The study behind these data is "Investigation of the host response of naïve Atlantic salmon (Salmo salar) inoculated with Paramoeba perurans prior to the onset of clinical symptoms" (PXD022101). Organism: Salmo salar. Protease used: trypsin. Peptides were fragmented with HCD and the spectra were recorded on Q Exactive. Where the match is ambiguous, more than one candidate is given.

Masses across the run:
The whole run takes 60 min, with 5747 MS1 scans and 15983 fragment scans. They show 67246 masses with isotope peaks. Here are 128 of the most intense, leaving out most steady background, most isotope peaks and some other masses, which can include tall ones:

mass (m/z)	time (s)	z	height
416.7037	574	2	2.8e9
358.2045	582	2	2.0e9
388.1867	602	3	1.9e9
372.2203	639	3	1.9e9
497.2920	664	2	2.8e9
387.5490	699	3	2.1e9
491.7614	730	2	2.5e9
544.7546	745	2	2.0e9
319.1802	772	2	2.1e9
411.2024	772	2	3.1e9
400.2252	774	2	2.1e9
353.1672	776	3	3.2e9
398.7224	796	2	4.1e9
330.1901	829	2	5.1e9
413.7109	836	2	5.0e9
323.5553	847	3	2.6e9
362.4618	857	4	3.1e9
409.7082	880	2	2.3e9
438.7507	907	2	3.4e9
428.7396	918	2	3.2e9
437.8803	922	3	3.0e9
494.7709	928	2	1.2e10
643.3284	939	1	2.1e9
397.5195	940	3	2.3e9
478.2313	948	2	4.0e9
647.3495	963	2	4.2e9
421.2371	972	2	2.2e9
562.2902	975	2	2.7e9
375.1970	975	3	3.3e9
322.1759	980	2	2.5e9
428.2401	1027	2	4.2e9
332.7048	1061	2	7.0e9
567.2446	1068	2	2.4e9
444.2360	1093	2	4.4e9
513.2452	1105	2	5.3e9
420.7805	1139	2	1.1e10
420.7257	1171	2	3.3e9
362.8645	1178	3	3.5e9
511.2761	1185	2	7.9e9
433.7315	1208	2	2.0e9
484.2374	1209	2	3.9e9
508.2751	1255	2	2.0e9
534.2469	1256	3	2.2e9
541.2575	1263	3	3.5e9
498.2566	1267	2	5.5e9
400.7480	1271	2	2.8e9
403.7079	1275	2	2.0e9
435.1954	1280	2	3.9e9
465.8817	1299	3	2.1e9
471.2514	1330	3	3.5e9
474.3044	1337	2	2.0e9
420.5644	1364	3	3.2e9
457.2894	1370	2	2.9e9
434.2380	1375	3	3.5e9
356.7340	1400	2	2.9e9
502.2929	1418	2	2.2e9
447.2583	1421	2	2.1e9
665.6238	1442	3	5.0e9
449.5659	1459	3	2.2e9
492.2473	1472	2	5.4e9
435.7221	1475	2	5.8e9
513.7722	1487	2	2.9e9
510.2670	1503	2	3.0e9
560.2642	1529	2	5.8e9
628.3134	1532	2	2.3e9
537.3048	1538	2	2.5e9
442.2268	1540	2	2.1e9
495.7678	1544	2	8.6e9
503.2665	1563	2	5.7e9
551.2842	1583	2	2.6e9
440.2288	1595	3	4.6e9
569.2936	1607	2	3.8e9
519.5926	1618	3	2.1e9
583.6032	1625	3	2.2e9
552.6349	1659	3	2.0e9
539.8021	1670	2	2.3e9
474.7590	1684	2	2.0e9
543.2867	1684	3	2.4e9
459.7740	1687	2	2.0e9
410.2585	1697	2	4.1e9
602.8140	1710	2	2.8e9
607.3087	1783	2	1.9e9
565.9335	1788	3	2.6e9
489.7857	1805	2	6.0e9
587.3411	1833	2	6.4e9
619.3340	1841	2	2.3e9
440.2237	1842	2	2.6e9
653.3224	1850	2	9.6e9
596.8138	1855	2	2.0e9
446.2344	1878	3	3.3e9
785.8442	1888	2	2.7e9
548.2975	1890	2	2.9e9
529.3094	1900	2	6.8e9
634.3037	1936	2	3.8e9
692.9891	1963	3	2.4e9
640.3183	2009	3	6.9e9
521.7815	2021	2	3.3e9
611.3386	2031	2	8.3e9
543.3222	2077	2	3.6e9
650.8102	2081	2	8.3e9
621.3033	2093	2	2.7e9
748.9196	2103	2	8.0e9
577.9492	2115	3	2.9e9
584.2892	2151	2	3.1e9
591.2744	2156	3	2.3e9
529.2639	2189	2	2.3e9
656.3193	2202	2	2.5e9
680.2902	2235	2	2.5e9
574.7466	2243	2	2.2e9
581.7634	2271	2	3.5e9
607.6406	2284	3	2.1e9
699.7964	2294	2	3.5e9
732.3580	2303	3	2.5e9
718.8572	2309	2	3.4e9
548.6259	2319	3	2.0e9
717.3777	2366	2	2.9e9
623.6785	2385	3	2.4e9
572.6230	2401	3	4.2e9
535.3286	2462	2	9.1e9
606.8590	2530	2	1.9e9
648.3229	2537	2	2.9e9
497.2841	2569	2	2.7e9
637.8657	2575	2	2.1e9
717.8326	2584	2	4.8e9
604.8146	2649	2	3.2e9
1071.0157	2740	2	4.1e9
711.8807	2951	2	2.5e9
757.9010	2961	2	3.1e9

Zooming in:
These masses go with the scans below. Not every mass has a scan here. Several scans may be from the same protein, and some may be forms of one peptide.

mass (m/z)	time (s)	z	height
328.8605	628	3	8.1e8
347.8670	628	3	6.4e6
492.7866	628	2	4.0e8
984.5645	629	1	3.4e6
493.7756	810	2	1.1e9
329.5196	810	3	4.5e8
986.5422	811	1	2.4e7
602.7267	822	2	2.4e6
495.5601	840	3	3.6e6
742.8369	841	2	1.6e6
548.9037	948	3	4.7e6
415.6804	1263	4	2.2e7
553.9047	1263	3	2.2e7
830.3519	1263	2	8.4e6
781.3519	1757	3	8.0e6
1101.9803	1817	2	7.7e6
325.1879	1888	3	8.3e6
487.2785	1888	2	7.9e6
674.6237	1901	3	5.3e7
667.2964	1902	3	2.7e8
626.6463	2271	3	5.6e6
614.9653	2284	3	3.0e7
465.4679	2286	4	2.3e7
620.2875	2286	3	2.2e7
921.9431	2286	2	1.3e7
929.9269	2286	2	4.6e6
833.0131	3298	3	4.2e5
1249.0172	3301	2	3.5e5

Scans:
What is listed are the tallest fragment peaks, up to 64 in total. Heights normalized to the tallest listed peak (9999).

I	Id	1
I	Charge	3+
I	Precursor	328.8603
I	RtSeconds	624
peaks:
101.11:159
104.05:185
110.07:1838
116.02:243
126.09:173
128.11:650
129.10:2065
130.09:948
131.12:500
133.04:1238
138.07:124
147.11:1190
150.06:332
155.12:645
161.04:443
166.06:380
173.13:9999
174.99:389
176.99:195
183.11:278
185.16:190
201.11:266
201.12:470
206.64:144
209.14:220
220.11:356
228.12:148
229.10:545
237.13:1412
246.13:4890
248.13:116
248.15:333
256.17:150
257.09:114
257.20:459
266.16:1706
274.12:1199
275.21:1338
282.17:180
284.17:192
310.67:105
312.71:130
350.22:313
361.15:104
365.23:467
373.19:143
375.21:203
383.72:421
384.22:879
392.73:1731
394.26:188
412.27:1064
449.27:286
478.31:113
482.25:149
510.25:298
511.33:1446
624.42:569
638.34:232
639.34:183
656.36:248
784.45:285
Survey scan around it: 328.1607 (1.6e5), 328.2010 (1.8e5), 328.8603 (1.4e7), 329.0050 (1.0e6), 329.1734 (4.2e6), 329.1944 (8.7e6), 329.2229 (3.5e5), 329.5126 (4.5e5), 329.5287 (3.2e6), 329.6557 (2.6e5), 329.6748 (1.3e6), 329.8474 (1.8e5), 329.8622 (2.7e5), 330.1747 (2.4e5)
Candidate: SLC[Carbamidomethyl]IVHKK
Conf.: confident
Protein: Albumin 2 (alb2, Q03156) (or a close relative)
Peak annotations: y1 147.11, y2 275.21, y3 412.27, y3++ 206.64, y4 511.33, y4++ 256.17, y5 624.42, y5++ 312.71, y6 784.45, y6++ 392.73, y7++ 449.27, b2 201.12, b3 361.15, y1-H2O 129.10, y1-NH3 130.09, y2-H2O 257.20, y3-H2O 394.26, y6-NH3++ 384.22, b2-H2O 183.11, a2 173.13, internal VH-CO 209.14, internal VH 237.13, internal LC[Carbamidomethyl]-CO 246.13, internal HK 266.16, internal LC[Carbamidomethyl] 274.12, internal IVH 350.22, internal VHK 365.23, internal C[Carbamidomethyl]IV 373.19, internal IVHK 478.31, internal C[Carbamidomethyl]IVH 510.25, imm. K 101.11, imm. H 110.07, imm. C(cam) 133.04

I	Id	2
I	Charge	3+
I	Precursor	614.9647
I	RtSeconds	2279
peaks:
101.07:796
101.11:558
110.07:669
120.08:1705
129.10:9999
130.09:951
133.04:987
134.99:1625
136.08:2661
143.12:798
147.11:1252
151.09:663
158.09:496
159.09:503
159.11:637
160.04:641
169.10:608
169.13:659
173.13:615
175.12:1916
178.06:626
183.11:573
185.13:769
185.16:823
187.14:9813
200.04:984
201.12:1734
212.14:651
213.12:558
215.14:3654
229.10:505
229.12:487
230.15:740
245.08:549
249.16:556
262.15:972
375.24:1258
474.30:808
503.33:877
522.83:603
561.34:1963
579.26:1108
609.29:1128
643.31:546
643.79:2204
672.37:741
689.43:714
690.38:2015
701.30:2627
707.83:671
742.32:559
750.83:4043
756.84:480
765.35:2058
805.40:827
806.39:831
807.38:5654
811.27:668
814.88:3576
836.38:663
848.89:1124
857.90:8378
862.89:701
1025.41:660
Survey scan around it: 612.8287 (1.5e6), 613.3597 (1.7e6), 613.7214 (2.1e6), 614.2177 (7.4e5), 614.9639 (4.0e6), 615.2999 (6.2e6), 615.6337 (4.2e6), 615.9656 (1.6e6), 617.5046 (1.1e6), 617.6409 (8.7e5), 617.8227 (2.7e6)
Candidate: KTLVDEVC[Carbamidomethyl]ADESVLSR plus a sodium ion in place of a proton (+21.982 Da), site not determined
Conf.: probable
Protein: Albumin 2 (alb2, Q03156) (or a close relative)
Peak annotations: y1 175.12, y2 262.15, y3 375.24, y4 474.30, y5 561.34, y6 690.38, y10++ 579.26, y11++ 643.79, y12++ 701.30, y13++ 750.83, y14++ 807.38, y15++ 857.90, b2 230.15, y1-NH3 158.09, y6-H2O 672.37, y13-NH3++ 742.32, y15-H2O++ 848.89, b2-H2O 212.14, b2-NH3 213.12, a1 101.11, precursor-NH3+++ 609.29, imm. C(cam) 133.04

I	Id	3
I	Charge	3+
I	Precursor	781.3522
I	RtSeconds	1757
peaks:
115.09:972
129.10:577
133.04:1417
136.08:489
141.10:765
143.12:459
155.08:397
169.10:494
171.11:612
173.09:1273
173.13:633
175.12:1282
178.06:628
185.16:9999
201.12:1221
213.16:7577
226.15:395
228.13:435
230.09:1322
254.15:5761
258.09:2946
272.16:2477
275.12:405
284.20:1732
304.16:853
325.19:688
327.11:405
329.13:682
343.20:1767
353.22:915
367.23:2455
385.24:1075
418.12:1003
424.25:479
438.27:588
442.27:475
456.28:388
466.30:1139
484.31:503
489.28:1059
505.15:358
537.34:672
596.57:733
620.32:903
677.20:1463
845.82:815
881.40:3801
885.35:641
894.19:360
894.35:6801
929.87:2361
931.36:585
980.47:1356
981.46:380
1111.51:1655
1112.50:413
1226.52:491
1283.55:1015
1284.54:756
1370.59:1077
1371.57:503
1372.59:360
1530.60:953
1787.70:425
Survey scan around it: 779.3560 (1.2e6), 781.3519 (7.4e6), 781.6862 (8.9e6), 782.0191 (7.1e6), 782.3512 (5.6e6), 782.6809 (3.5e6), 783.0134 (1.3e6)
Candidate: IVATVAPC[Carbamidomethyl]C[Carbamidomethyl]SGDMVTC[Carbamidomethyl]MK[Carbamidomethyl]ER
Conf.: probable
Protein: Albumin 2 (alb2, Q03156) (or a close relative)
Peak annotations: y1 175.12, y2 304.16, y3 489.28, y4 620.32, y6 881.40, y7 980.47, y8 1111.51, y9 1226.52, y10 1283.55, y11 1370.59, y13++ 845.82, y14 1787.70, y14++ 894.35, y15++ 929.87, b2 213.16, b3 284.20, b4 385.24, b5 484.31, y14-H2O++ 885.35, b4-H2O 367.23, b5-H2O 466.30, b6-H2O 537.34, a2 185.16, internal AP-CO 141.10, internal VA-CO 143.12, internal AT-H2O 155.08, internal AP 169.10, internal VA 171.11, internal AT 173.09, internal TV-CO 173.13, internal TV 201.12, internal PC[Carbamidomethyl]-CO 230.09, internal VAT-H2O 254.15, internal PC[Carbamidomethyl] 258.09, internal VAT 272.16, internal APC[Carbamidomethyl] 329.13, internal ATVA 343.20, internal PC[Carbamidomethyl]C[Carbamidomethyl] 418.12, internal PC[Carbamidomethyl]C[Carbamidomethyl]SGD 677.20, imm. C(cam) 133.04

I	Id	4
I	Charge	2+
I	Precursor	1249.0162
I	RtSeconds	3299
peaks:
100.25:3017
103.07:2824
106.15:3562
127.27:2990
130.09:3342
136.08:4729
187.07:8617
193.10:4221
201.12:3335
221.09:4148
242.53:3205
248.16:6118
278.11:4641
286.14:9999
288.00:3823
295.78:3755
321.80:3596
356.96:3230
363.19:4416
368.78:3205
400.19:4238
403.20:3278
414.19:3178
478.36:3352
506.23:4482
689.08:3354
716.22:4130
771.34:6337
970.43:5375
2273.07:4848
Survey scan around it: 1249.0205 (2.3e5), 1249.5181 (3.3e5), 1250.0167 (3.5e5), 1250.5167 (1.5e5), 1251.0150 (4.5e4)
Candidate: GYGEVLTTC[Carbamidomethyl]C[Carbamidomethyl]GEAEAQTC[Carbamidomethyl]FDTK
Conf.: probable
Protein: Albumin 2 (alb2, Q03156) (or a close relative)
Peak annotations: y2 248.16, y3 363.19, y6 771.34, y8 970.43, b2 221.09, b3 278.11, b5 506.23, y1-NH3 130.09, a2 193.10, internal GEV 286.14, imm. Y 136.08

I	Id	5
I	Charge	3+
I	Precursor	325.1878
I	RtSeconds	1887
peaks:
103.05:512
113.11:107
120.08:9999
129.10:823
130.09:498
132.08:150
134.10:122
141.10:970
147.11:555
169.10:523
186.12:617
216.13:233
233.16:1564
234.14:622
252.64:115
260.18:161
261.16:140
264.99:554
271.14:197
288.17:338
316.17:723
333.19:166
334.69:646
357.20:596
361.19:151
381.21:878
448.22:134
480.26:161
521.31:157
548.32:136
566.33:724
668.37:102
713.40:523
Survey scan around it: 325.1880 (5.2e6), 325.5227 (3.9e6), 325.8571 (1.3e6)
Candidate: FIFK[Carbamidomethyl]FSK
Conf.: probable
Protein: Albumin 2 (alb2, Q03156) (or a close relative)
Peak annotations: y1 147.11, y2 234.14, y3 381.21, y4 566.33, y5 713.40, y5++ 357.20, b2 261.16, y1-H2O 129.10, y1-NH3 130.09, y2-H2O 216.13, y4-H2O 548.32, b4-H2O++ 288.17, a2 233.16, internal FK[Carbamidomethyl] 333.19, internal FK[Carbamidomethyl]F 480.26, imm. F 120.08

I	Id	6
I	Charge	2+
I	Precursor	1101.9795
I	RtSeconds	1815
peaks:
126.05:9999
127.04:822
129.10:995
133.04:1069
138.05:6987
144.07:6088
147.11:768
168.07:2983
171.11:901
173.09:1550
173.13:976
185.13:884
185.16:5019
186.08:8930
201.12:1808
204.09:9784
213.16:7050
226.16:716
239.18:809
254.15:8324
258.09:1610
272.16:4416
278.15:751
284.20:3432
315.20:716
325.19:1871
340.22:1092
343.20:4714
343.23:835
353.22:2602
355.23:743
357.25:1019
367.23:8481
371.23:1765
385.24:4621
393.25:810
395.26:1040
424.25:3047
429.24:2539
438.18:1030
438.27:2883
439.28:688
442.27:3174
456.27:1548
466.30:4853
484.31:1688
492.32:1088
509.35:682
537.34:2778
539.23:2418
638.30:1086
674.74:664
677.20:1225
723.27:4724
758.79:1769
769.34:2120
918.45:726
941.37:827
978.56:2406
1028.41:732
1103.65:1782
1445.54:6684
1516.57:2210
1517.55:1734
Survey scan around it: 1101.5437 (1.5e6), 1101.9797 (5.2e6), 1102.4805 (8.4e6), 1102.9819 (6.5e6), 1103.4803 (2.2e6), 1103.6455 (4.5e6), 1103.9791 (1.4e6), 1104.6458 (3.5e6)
Candidate: unidentified

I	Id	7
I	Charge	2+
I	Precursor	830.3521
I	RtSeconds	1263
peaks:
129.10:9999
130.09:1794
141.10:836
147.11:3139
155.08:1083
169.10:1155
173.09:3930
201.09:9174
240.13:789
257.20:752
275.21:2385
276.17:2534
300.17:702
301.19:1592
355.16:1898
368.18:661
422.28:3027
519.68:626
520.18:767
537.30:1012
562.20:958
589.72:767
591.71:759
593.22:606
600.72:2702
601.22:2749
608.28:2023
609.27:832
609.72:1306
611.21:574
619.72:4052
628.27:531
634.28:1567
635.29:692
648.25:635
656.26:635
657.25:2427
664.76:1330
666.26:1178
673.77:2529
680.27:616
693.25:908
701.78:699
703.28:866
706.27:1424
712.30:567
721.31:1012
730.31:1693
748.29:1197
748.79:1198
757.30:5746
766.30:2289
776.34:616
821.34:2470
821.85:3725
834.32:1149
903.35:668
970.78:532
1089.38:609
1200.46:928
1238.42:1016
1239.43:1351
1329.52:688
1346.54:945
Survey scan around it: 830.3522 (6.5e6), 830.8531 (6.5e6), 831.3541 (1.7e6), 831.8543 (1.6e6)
Candidate: AELPAADQC[Carbamidomethyl]EDFKK with a calcium ion in place of two protons (+37.947 Da); the site is not settled
Conf.: probable
Protein: Albumin 2 (alb2, Q03156) (or a close relative)
Peak annotations: y1 147.11, y2 275.21, y3 422.28, y4 537.30, y9++ 589.72, y11 1346.54, y11++ 673.77, y12++ 730.31, b2 201.09, b7 706.27, b8 834.32, b11 1238.42, b13++ 757.30, y1-H2O 129.10, y1-NH3 130.09, y2-H2O 257.20, y11-NH3 1329.52, y11-H2O++ 664.76, y12-H2O++ 721.31, b13-H2O++ 748.29, b13-NH3++ 748.79, a2 173.09, precursor-H2O++ 821.34, internal PA-CO 141.10, internal PA 169.10, internal PAA 240.13, internal FK 276.17, precursor-H2O++ isotope 821.85, b11 isotope 1239.43

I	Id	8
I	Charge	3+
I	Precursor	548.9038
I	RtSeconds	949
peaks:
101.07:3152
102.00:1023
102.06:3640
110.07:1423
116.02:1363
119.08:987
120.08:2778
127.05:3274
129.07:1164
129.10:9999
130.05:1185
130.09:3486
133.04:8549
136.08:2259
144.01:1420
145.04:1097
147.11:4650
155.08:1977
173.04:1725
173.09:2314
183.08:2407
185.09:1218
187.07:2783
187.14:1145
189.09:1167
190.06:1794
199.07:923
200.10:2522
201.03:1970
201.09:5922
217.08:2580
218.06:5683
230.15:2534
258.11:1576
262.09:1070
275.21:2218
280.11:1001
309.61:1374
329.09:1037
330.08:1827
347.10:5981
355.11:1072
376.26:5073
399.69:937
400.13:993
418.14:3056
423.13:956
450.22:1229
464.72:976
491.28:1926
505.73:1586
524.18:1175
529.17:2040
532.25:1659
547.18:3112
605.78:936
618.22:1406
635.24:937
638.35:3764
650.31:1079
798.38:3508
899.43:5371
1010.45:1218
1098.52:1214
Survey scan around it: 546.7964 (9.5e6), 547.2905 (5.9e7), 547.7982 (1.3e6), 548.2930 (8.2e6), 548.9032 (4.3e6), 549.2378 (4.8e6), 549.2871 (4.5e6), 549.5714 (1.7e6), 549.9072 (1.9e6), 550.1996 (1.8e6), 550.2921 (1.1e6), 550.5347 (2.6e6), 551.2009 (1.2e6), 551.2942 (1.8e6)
Candidate: C[Carbamidomethyl]GEAEAQTC[Carbamidomethyl]FDTKK
Conf.: confident
Protein: Albumin 2 (alb2, Q03156) (or a close relative)
Peak annotations: y1 147.11, y2 275.21, y3 376.26, y4 491.28, y5 638.35, y6 798.38, y6++ 399.69, y7 899.43, y7++ 450.22, y9 1098.52, b2 218.06, b3 347.10, b4 418.14, b5 547.18, b6 618.22, y1-H2O 129.10, y1-NH3 130.09, y8-NH3 1010.45, y8-NH3++ 505.73, y10-NH3++ 605.78, b3-H2O 329.09, b4-H2O 400.13, b5-H2O 529.17, a1 133.04, a2 190.06, internal EA-CO 173.09, internal EA-H2O 183.08, internal GE 187.07, internal DT-CO 189.09, internal DT-H2O 199.07, internal AQ 200.10, internal EA 201.09, internal DT 217.08, internal TK 230.15, internal GEA 258.11, internal TC[Carbamidomethyl] 262.09, internal C[Carbamidomethyl]FD 423.13, internal TC[Carbamidomethyl]FD 524.18, imm. Q 101.07, imm. E 102.06, imm. F 120.08

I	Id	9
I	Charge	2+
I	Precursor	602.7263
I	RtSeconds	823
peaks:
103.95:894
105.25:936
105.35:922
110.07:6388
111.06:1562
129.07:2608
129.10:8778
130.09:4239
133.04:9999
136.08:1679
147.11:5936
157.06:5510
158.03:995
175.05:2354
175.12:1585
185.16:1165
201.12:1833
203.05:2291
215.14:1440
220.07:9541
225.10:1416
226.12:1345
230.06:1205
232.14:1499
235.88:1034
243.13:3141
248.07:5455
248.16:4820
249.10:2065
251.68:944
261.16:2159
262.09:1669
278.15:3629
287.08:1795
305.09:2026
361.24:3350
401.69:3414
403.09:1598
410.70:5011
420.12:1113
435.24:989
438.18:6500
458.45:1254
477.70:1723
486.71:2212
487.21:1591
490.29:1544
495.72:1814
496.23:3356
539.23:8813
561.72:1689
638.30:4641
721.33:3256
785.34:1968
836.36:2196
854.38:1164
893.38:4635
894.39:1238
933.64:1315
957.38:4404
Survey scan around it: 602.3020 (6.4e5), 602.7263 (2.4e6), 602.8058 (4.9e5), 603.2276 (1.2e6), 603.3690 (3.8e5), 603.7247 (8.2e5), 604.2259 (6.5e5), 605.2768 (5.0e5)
Candidate: C[Carbamidomethyl]SGDM[Oxidation]VTC[Carbamidomethyl]MK
Conf.: confident
Protein: Albumin 2 (alb2, Q03156) (or a close relative)
Peak annotations: y1 147.11, y2 278.15, y3 438.18, y4 539.23, y5 638.30, y6 785.34, y8 957.38, b2 248.07, b3 305.09, b4 420.12, y1-H2O 129.10, y1-NH3 130.09, y6-CH4SO 721.33, b2-H2O 230.06, b3-H2O 287.08, a1 133.04, a2 220.07, internal VT 201.12, internal TC[Carbamidomethyl] 262.09

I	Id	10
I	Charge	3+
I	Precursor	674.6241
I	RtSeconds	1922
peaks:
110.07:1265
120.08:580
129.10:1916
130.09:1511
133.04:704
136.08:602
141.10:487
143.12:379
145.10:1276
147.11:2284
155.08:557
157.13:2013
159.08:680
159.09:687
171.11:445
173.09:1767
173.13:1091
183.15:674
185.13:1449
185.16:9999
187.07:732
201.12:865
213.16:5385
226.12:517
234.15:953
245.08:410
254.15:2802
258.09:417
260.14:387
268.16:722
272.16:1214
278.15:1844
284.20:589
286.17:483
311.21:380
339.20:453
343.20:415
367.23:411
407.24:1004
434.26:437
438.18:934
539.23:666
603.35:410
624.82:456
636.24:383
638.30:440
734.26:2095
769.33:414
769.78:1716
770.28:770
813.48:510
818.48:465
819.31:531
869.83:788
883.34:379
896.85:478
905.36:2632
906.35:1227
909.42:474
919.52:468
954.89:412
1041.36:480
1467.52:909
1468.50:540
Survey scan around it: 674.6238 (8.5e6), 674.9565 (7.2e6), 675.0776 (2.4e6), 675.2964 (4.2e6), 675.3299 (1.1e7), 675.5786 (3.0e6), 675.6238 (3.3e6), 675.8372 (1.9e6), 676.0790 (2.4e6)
Against scan 3, this peptide measures about 320.18 Da lighter. Shared peaks include that scan's b2 and b3. Moved by the same mass, divided by the ion's charge: scan 3's y9 to 906.35 (y7 here), y14 to 1467.52 (y12 here), y14++ to 734.26 (y12++ here), y15++ to 769.78 (y13++ here).
Candidate: IVATVAPC[Carbamidomethyl]C[Carbamidomethyl]SGDMVTC[Carbamidomethyl]MK with a sodium ion in place of a proton (+21.982 Da) (unlocalised)
Conf.: probable
Protein: Albumin 2 (alb2, Q03156) (or a close relative)
Peak annotations: y1 147.11, y2 278.15, y3 438.18, y4 539.23, y5 638.30, y6 769.33, y7 906.35, y12 1467.52, y12++ 734.26, y13++ 769.78, y14++ 819.31, y15++ 869.83, y16++ 905.36, y17++ 954.89, b2 213.16, b3 284.20, y1-H2O 129.10, y1-NH3 130.09, y2-H2O 260.14, y16-NH3++ 896.85, b4-H2O 367.23, a2 185.16, internal VA-CO 143.12, internal AT-CO 145.10, internal AT-H2O 155.08, internal VA 171.11, internal AT 173.09, internal TV-CO 173.13, internal TV 201.12, internal VAT-H2O 254.15, internal PC[Carbamidomethyl] 258.09, internal VAP 268.16, internal VAT 272.16, internal ATVA 343.20, imm. C(cam) 133.04

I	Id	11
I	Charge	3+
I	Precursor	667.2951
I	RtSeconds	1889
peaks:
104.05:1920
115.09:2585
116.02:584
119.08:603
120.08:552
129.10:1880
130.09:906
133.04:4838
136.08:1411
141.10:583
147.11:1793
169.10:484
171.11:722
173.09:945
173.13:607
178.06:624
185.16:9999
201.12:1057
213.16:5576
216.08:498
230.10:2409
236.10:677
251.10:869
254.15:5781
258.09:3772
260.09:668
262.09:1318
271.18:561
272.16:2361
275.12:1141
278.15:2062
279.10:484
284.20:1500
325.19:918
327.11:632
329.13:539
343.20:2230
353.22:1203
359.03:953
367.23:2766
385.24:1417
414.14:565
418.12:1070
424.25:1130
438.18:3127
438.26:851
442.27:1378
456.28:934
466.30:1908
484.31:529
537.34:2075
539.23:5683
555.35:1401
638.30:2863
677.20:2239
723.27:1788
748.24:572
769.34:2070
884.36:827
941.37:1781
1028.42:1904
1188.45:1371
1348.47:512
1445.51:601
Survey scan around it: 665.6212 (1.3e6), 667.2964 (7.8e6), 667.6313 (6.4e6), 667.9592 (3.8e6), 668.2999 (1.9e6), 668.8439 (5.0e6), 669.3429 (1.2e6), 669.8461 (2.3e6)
Compared with scan 10, this peptide measures about 21.99 Da lighter. Shared peaks include scan 10's b2, b3, y1, y2, y3, y4, y5 and y6. Shifted by that mass, divided by the ion's charge: scan 10's y7 to 884.36, y12++ to 723.27.
Candidate: IVATVAPC[Carbamidomethyl]C[Carbamidomethyl]SGDMVTC[Carbamidomethyl]MK
Conf.: confident
Protein: Albumin 2 (alb2, Q03156) (or a close relative)
Peak annotations: y1 147.11, y2 278.15, y3 438.18, y4 539.23, y5 638.30, y6 769.34, y7 884.36, y9 1028.42, y10 1188.45, y11 1348.47, y12++ 723.27, b2 213.16, b3 284.20, b4 385.24, b5 484.31, b6 555.35, y1-H2O 129.10, y1-NH3 130.09, b4-H2O 367.23, b5-H2O 466.30, b6-H2O 537.34, a2 185.16, internal AP-CO 141.10, internal AP 169.10, internal VA 171.11, internal AT 173.09, internal TV-CO 173.13, internal TV 201.12, internal PC[Carbamidomethyl]-CO 230.10, internal VAT-H2O 254.15, internal PC[Carbamidomethyl] 258.09, internal SGD 260.09, internal TC[Carbamidomethyl] 262.09, internal VAT 272.16, internal APC[Carbamidomethyl] 329.13, internal ATVA 343.20, internal PC[Carbamidomethyl]C[Carbamidomethyl] 418.12, internal PC[Carbamidomethyl]C[Carbamidomethyl]SGD 677.20, imm. M 104.05, imm. C(cam) 133.04

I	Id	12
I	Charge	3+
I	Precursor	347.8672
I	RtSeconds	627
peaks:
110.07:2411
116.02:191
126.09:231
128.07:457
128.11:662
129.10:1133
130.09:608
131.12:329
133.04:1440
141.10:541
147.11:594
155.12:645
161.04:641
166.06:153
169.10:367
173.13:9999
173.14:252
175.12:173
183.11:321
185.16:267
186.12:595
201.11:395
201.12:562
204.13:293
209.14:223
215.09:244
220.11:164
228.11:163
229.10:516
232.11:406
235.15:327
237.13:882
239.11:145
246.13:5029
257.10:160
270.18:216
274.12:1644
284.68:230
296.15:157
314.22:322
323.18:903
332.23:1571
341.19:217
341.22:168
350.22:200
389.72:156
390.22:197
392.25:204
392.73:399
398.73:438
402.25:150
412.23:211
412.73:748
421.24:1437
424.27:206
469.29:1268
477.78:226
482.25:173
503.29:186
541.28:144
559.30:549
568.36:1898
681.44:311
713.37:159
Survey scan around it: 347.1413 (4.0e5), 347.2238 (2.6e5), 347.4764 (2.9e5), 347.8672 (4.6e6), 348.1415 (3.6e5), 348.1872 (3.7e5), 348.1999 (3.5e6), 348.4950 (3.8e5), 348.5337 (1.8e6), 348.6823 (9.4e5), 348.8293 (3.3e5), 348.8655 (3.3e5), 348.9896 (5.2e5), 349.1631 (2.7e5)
Against scan 1, this peptide measures about 57.02 Da heavier. Shared peaks include that scan's b2 and y1. Shifted by that mass, divided by the ion's charge: that scan's y2 to 332.23, y3 to 469.29, y3++ to 235.15, y4 to 568.36, y4++ to 284.68.
Candidate: SLC[Carbamidomethyl]IVHK[Carbamidomethyl]K
Conf.: likely
Protein: Albumin 2 (alb2, Q03156) (or a close relative), if the peptide is right
Peak annotations: y1 147.11, y2 332.23, y3 469.29, y3++ 235.15, y4 568.36, y4++ 284.68, y5 681.44, y5++ 341.22, y6++ 421.24, y7++ 477.78, b2 201.12, y1-H2O 129.10, y1-NH3 130.09, y2-H2O 314.22, y6-NH3++ 412.73, b2-H2O 183.11, a2 173.13, internal VH-CO 209.14, internal VH 237.13, internal LC[Carbamidomethyl]-CO 246.13, internal LC[Carbamidomethyl] 274.12, internal HK[Carbamidomethyl] 323.18, internal IVH 350.22, imm. H 110.07, imm. C(cam) 133.04

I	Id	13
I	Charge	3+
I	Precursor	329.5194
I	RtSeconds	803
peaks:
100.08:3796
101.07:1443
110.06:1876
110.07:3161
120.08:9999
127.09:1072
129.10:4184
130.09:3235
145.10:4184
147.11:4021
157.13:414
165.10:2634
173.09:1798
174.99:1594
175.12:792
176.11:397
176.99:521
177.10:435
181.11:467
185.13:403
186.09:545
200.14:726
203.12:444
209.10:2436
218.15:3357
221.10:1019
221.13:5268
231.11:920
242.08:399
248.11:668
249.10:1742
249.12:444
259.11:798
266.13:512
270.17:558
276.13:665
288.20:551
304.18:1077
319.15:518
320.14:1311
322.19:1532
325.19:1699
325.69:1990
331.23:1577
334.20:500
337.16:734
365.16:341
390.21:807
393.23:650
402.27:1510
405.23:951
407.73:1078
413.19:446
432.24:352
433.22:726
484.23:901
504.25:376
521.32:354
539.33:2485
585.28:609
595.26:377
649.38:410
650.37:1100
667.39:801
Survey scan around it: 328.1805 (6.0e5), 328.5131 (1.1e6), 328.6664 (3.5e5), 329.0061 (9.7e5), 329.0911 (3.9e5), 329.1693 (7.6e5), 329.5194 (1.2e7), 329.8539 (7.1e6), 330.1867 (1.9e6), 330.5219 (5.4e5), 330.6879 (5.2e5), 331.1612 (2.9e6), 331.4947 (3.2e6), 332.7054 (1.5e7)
Candidate: ATFQHAIAK
Conf.: confident
Protein: Albumin 2 (alb2, Q03156)
Peak annotations: y1 147.11, y2 218.15, y3 331.23, y4 402.27, y5 539.33, y5++ 270.17, y6 667.39, y6++ 334.20, y7++ 407.73, b2 173.09, b5 585.28, y1-H2O 129.10, y1-NH3 130.09, y2-H2O 200.14, y6-NH3 650.37, y6-NH3++ 325.69, a2 145.10, internal AI-CO 157.13, internal HA-CO 181.11, internal AI 185.13, internal HA 209.10, internal TF-CO 221.13, internal TF-H2O 231.11, internal TF 249.12, internal QH 266.13, internal FQ 276.13, internal HAI 322.19, internal QHA 337.16, internal HAIA 393.23, internal FQH 413.19, internal FQHA 484.23, imm. Q 101.07, imm. H 110.07, imm. F 120.08

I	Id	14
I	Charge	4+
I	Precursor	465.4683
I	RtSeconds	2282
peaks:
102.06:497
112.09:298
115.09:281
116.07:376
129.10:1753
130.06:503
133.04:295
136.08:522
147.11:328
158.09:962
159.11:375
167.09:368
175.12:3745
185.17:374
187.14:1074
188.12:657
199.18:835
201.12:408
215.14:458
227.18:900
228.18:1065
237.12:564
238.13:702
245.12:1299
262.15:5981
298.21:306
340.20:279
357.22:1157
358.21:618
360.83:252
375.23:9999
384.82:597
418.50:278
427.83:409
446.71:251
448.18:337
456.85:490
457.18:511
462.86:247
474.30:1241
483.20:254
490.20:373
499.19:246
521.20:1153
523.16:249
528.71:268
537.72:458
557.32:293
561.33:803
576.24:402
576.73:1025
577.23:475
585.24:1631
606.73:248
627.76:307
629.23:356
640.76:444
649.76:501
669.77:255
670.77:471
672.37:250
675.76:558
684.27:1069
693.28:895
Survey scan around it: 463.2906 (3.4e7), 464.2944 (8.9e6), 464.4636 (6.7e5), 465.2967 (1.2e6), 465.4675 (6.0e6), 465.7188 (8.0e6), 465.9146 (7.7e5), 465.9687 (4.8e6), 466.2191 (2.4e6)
Against scan 2, this peptide measures about 15.97 Da heavier. Shared peaks include scan 2's y1, y2, y3, y4 and y5.
Candidate: KTLVDEVC[Carbamidomethyl]ADESVLSR plus a calcium ion in place of two protons (+37.947 Da), site not determined
Conf.: probable
Protein: Albumin 2 (alb2, Q03156) (or a close relative)
Peak annotations: y1 175.12, y2 262.15, y3 375.23, y3++ 188.12, y4 474.30, y5 561.33, y9++ 537.72, b5 557.32, b10++ 585.24, b11++ 649.76, b12++ 693.28, y1-NH3 158.09, y2-NH3 245.12, y3-H2O 357.22, y3-NH3 358.21, y6-H2O 672.37, y9-H2O++ 528.71, b10-H2O++ 576.24, b10-NH3++ 576.73, b11-H2O++ 640.76, b12-H2O++ 684.27, internal TL-CO 187.14, internal LS 201.12, internal TL 215.14, imm. E 102.06, imm. R-NH3 112.09, imm. C(cam) 133.04

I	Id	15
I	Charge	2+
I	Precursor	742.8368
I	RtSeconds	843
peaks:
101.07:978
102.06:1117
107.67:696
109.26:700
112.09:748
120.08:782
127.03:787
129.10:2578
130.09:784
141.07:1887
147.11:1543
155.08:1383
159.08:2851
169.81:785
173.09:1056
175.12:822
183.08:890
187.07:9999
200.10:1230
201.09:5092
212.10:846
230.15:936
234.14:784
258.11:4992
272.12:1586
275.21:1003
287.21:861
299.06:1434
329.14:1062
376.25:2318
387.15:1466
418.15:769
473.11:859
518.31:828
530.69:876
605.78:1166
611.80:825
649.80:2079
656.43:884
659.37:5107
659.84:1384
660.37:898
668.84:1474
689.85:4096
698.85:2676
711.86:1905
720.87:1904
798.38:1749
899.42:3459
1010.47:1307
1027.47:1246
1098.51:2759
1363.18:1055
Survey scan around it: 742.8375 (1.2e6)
Against scan 8, this peptide measures about 160.03 Da lighter. Shared peaks include that scan's y1, y2, y3, y6, y7 and y9. Moved by the same mass: that scan's b3 to 187.07 (b2 here), b4 to 258.11 (b3 here), b5 to 387.15 (b4 here).
Candidate: GEAEAQTC[Carbamidomethyl]FDTKK
Conf.: confident
Protein: Albumin 2 (alb2, Q03156) (or a close relative)
Peak annotations: y1 147.11, y2 275.21, y3 376.25, y6 798.38, y7 899.42, y8 1027.47, y9 1098.51, y11++ 649.80, b2 187.07, b3 258.11, b4 387.15, y1-H2O 129.10, y1-NH3 130.09, y8-NH3 1010.47, y10-NH3++ 605.78, a2 159.08, internal EA-CO 173.09, internal EA-H2O 183.08, internal AQ 200.10, internal EA 201.09, internal TK 230.15, internal AEA 272.12, internal EAQ 329.14, imm. Q 101.07, imm. E 102.06, imm. F 120.08

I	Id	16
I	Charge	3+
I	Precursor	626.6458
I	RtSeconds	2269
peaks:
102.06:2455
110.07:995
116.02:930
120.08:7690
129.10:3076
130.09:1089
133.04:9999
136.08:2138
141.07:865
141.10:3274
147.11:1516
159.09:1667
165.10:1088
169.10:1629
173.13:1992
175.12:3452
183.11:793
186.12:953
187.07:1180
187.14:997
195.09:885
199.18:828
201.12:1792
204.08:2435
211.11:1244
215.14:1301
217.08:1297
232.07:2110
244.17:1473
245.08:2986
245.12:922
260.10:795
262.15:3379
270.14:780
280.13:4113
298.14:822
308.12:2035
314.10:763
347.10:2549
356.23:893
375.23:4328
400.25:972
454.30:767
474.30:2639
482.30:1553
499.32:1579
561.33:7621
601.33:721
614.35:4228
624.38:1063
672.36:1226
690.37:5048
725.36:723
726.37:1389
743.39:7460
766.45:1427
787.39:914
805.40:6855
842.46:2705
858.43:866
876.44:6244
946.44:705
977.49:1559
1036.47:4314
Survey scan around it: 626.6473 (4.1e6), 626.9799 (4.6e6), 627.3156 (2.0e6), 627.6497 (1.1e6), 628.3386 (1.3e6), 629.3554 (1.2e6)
Candidate: K[Carbamidomethyl]TLVDEVC[Carbamidomethyl]ADESVLSR
Conf.: possible
Close rivals: [Carbamidomethyl]-KTLVDEVC[Carbamidomethyl]ADESVLSR (possible)
Protein: Albumin 2 (alb2, Q03156) (or a close relative)
Peak annotations for the leading candidate: y1 175.12, y2 262.15, y3 375.23, y4 474.30, y5 561.33, y6 690.37, y7 805.40, y8 876.44, y9 1036.47, b3 400.25, b4 499.32, b5 614.35, b6 743.39, b7 842.46, y2-NH3 245.12, y6-H2O 672.36, y7-H2O 787.39, y8-H2O 858.43, b2-NH3 270.14, b4-NH3 482.30, b6-NH3 726.37, internal LS-CO 173.13, internal LS-H2O 183.11, internal AD 187.07, internal TL-CO 187.14, internal LS 201.12, internal C[Carbamidomethyl]A-CO 204.08, internal TL 215.14, internal ES 217.08, internal C[Carbamidomethyl]A 232.07, internal DE 245.08, internal VC[Carbamidomethyl] 260.10, internal C[Carbamidomethyl]AD 347.10, imm. E 102.06, imm. C(cam) 133.04

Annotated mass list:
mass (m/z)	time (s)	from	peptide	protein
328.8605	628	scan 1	SLC[Carbamidomethyl]IVHKK	alb2 (or a close relative)
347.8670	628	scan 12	SLC[Carbamidomethyl]IVHK[Carbamidomethyl]K (uncertain)	alb2 (or a close relative), if the peptide is right
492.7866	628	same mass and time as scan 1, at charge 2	SLC[Carbamidomethyl]IVHKK	alb2 (or a close relative)
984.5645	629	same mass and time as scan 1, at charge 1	SLC[Carbamidomethyl]IVHKK	alb2 (or a close relative)
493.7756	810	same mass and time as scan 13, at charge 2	ATFQHAIAK	alb2
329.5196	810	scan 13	ATFQHAIAK	alb2
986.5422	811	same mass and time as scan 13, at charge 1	ATFQHAIAK	alb2
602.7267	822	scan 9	C[Carbamidomethyl]SGDM[Oxidation]VTC[Carbamidomethyl]MK	alb2 (or a close relative)
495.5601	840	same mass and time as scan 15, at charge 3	GEAEAQTC[Carbamidomethyl]FDTKK	alb2 (or a close relative)
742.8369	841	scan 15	GEAEAQTC[Carbamidomethyl]FDTKK	alb2 (or a close relative)
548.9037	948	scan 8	C[Carbamidomethyl]GEAEAQTC[Carbamidomethyl]FDTKK	alb2 (or a close relative)
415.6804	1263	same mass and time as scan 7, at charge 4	AELPAADQC[Carbamidomethyl]EDFKK with a calcium ion in place of two protons (+37.947 Da); the site is not settled	alb2 (or a close relative)
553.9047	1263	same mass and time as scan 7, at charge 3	AELPAADQC[Carbamidomethyl]EDFKK, carrying a calcium ion in place of two protons (+37.947 Da) at an undetermined site	alb2 (or a close relative)
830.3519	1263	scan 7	AELPAADQC[Carbamidomethyl]EDFKK with a calcium ion in place of two protons (+37.947 Da) (unlocalised)	alb2 (or a close relative)
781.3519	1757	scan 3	IVATVAPC[Carbamidomethyl]C[Carbamidomethyl]SGDMVTC[Carbamidomethyl]MK[Carbamidomethyl]ER	alb2 (or a close relative)
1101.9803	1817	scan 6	unknown	-
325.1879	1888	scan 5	FIFK[Carbamidomethyl]FSK	alb2 (or a close relative)
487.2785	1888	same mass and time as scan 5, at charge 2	FIFK[Carbamidomethyl]FSK	alb2 (or a close relative)
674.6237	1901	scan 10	IVATVAPC[Carbamidomethyl]C[Carbamidomethyl]SGDMVTC[Carbamidomethyl]MK, carrying a sodium ion in place of a proton (+21.982 Da) at an undetermined site	alb2 (or a close relative)
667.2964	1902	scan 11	IVATVAPC[Carbamidomethyl]C[Carbamidomethyl]SGDMVTC[Carbamidomethyl]MK	alb2 (or a close relative)
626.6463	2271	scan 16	K[Carbamidomethyl]TLVDEVC[Carbamidomethyl]ADESVLSR (site uncertain)	alb2 (or a close relative)
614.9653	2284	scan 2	KTLVDEVC[Carbamidomethyl]ADESVLSR with a sodium ion in place of a proton (+21.982 Da) (unlocalised)	alb2 (or a close relative)
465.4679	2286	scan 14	KTLVDEVC[Carbamidomethyl]ADESVLSR with a calcium ion in place of two protons (+37.947 Da) (unlocalised)	alb2 (or a close relative)
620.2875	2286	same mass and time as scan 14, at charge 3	KTLVDEVC[Carbamidomethyl]ADESVLSR and a calcium ion in place of two protons (+37.947 Da), position not fixed by the fragments	alb2 (or a close relative)
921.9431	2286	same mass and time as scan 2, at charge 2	KTLVDEVC[Carbamidomethyl]ADESVLSR with a sodium ion in place of a proton (+21.982 Da); the site is not settled	alb2 (or a close relative)
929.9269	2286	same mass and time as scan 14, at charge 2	KTLVDEVC[Carbamidomethyl]ADESVLSR and a calcium ion in place of two protons (+37.947 Da), position not fixed by the fragments	alb2 (or a close relative)
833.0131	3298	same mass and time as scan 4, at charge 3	GYGEVLTTC[Carbamidomethyl]C[Carbamidomethyl]GEAEAQTC[Carbamidomethyl]FDTK	alb2 (or a close relative)
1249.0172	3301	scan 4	GYGEVLTTC[Carbamidomethyl]C[Carbamidomethyl]GEAEAQTC[Carbamidomethyl]FDTK	alb2 (or a close relative)

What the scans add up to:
- Scans 1, 2, 3, 4, 5, 7, 8, 9, 10, 11, 13, 14, 15 and 16: 11 peptides of Albumin 2 (alb2, Q03156). These scans cover residues 134-147, 156-162, 178-209, 216-223 and 256-291 of its 608 residues. 10 of the peptides could also come from a close relative. Scan 12 may belong here too.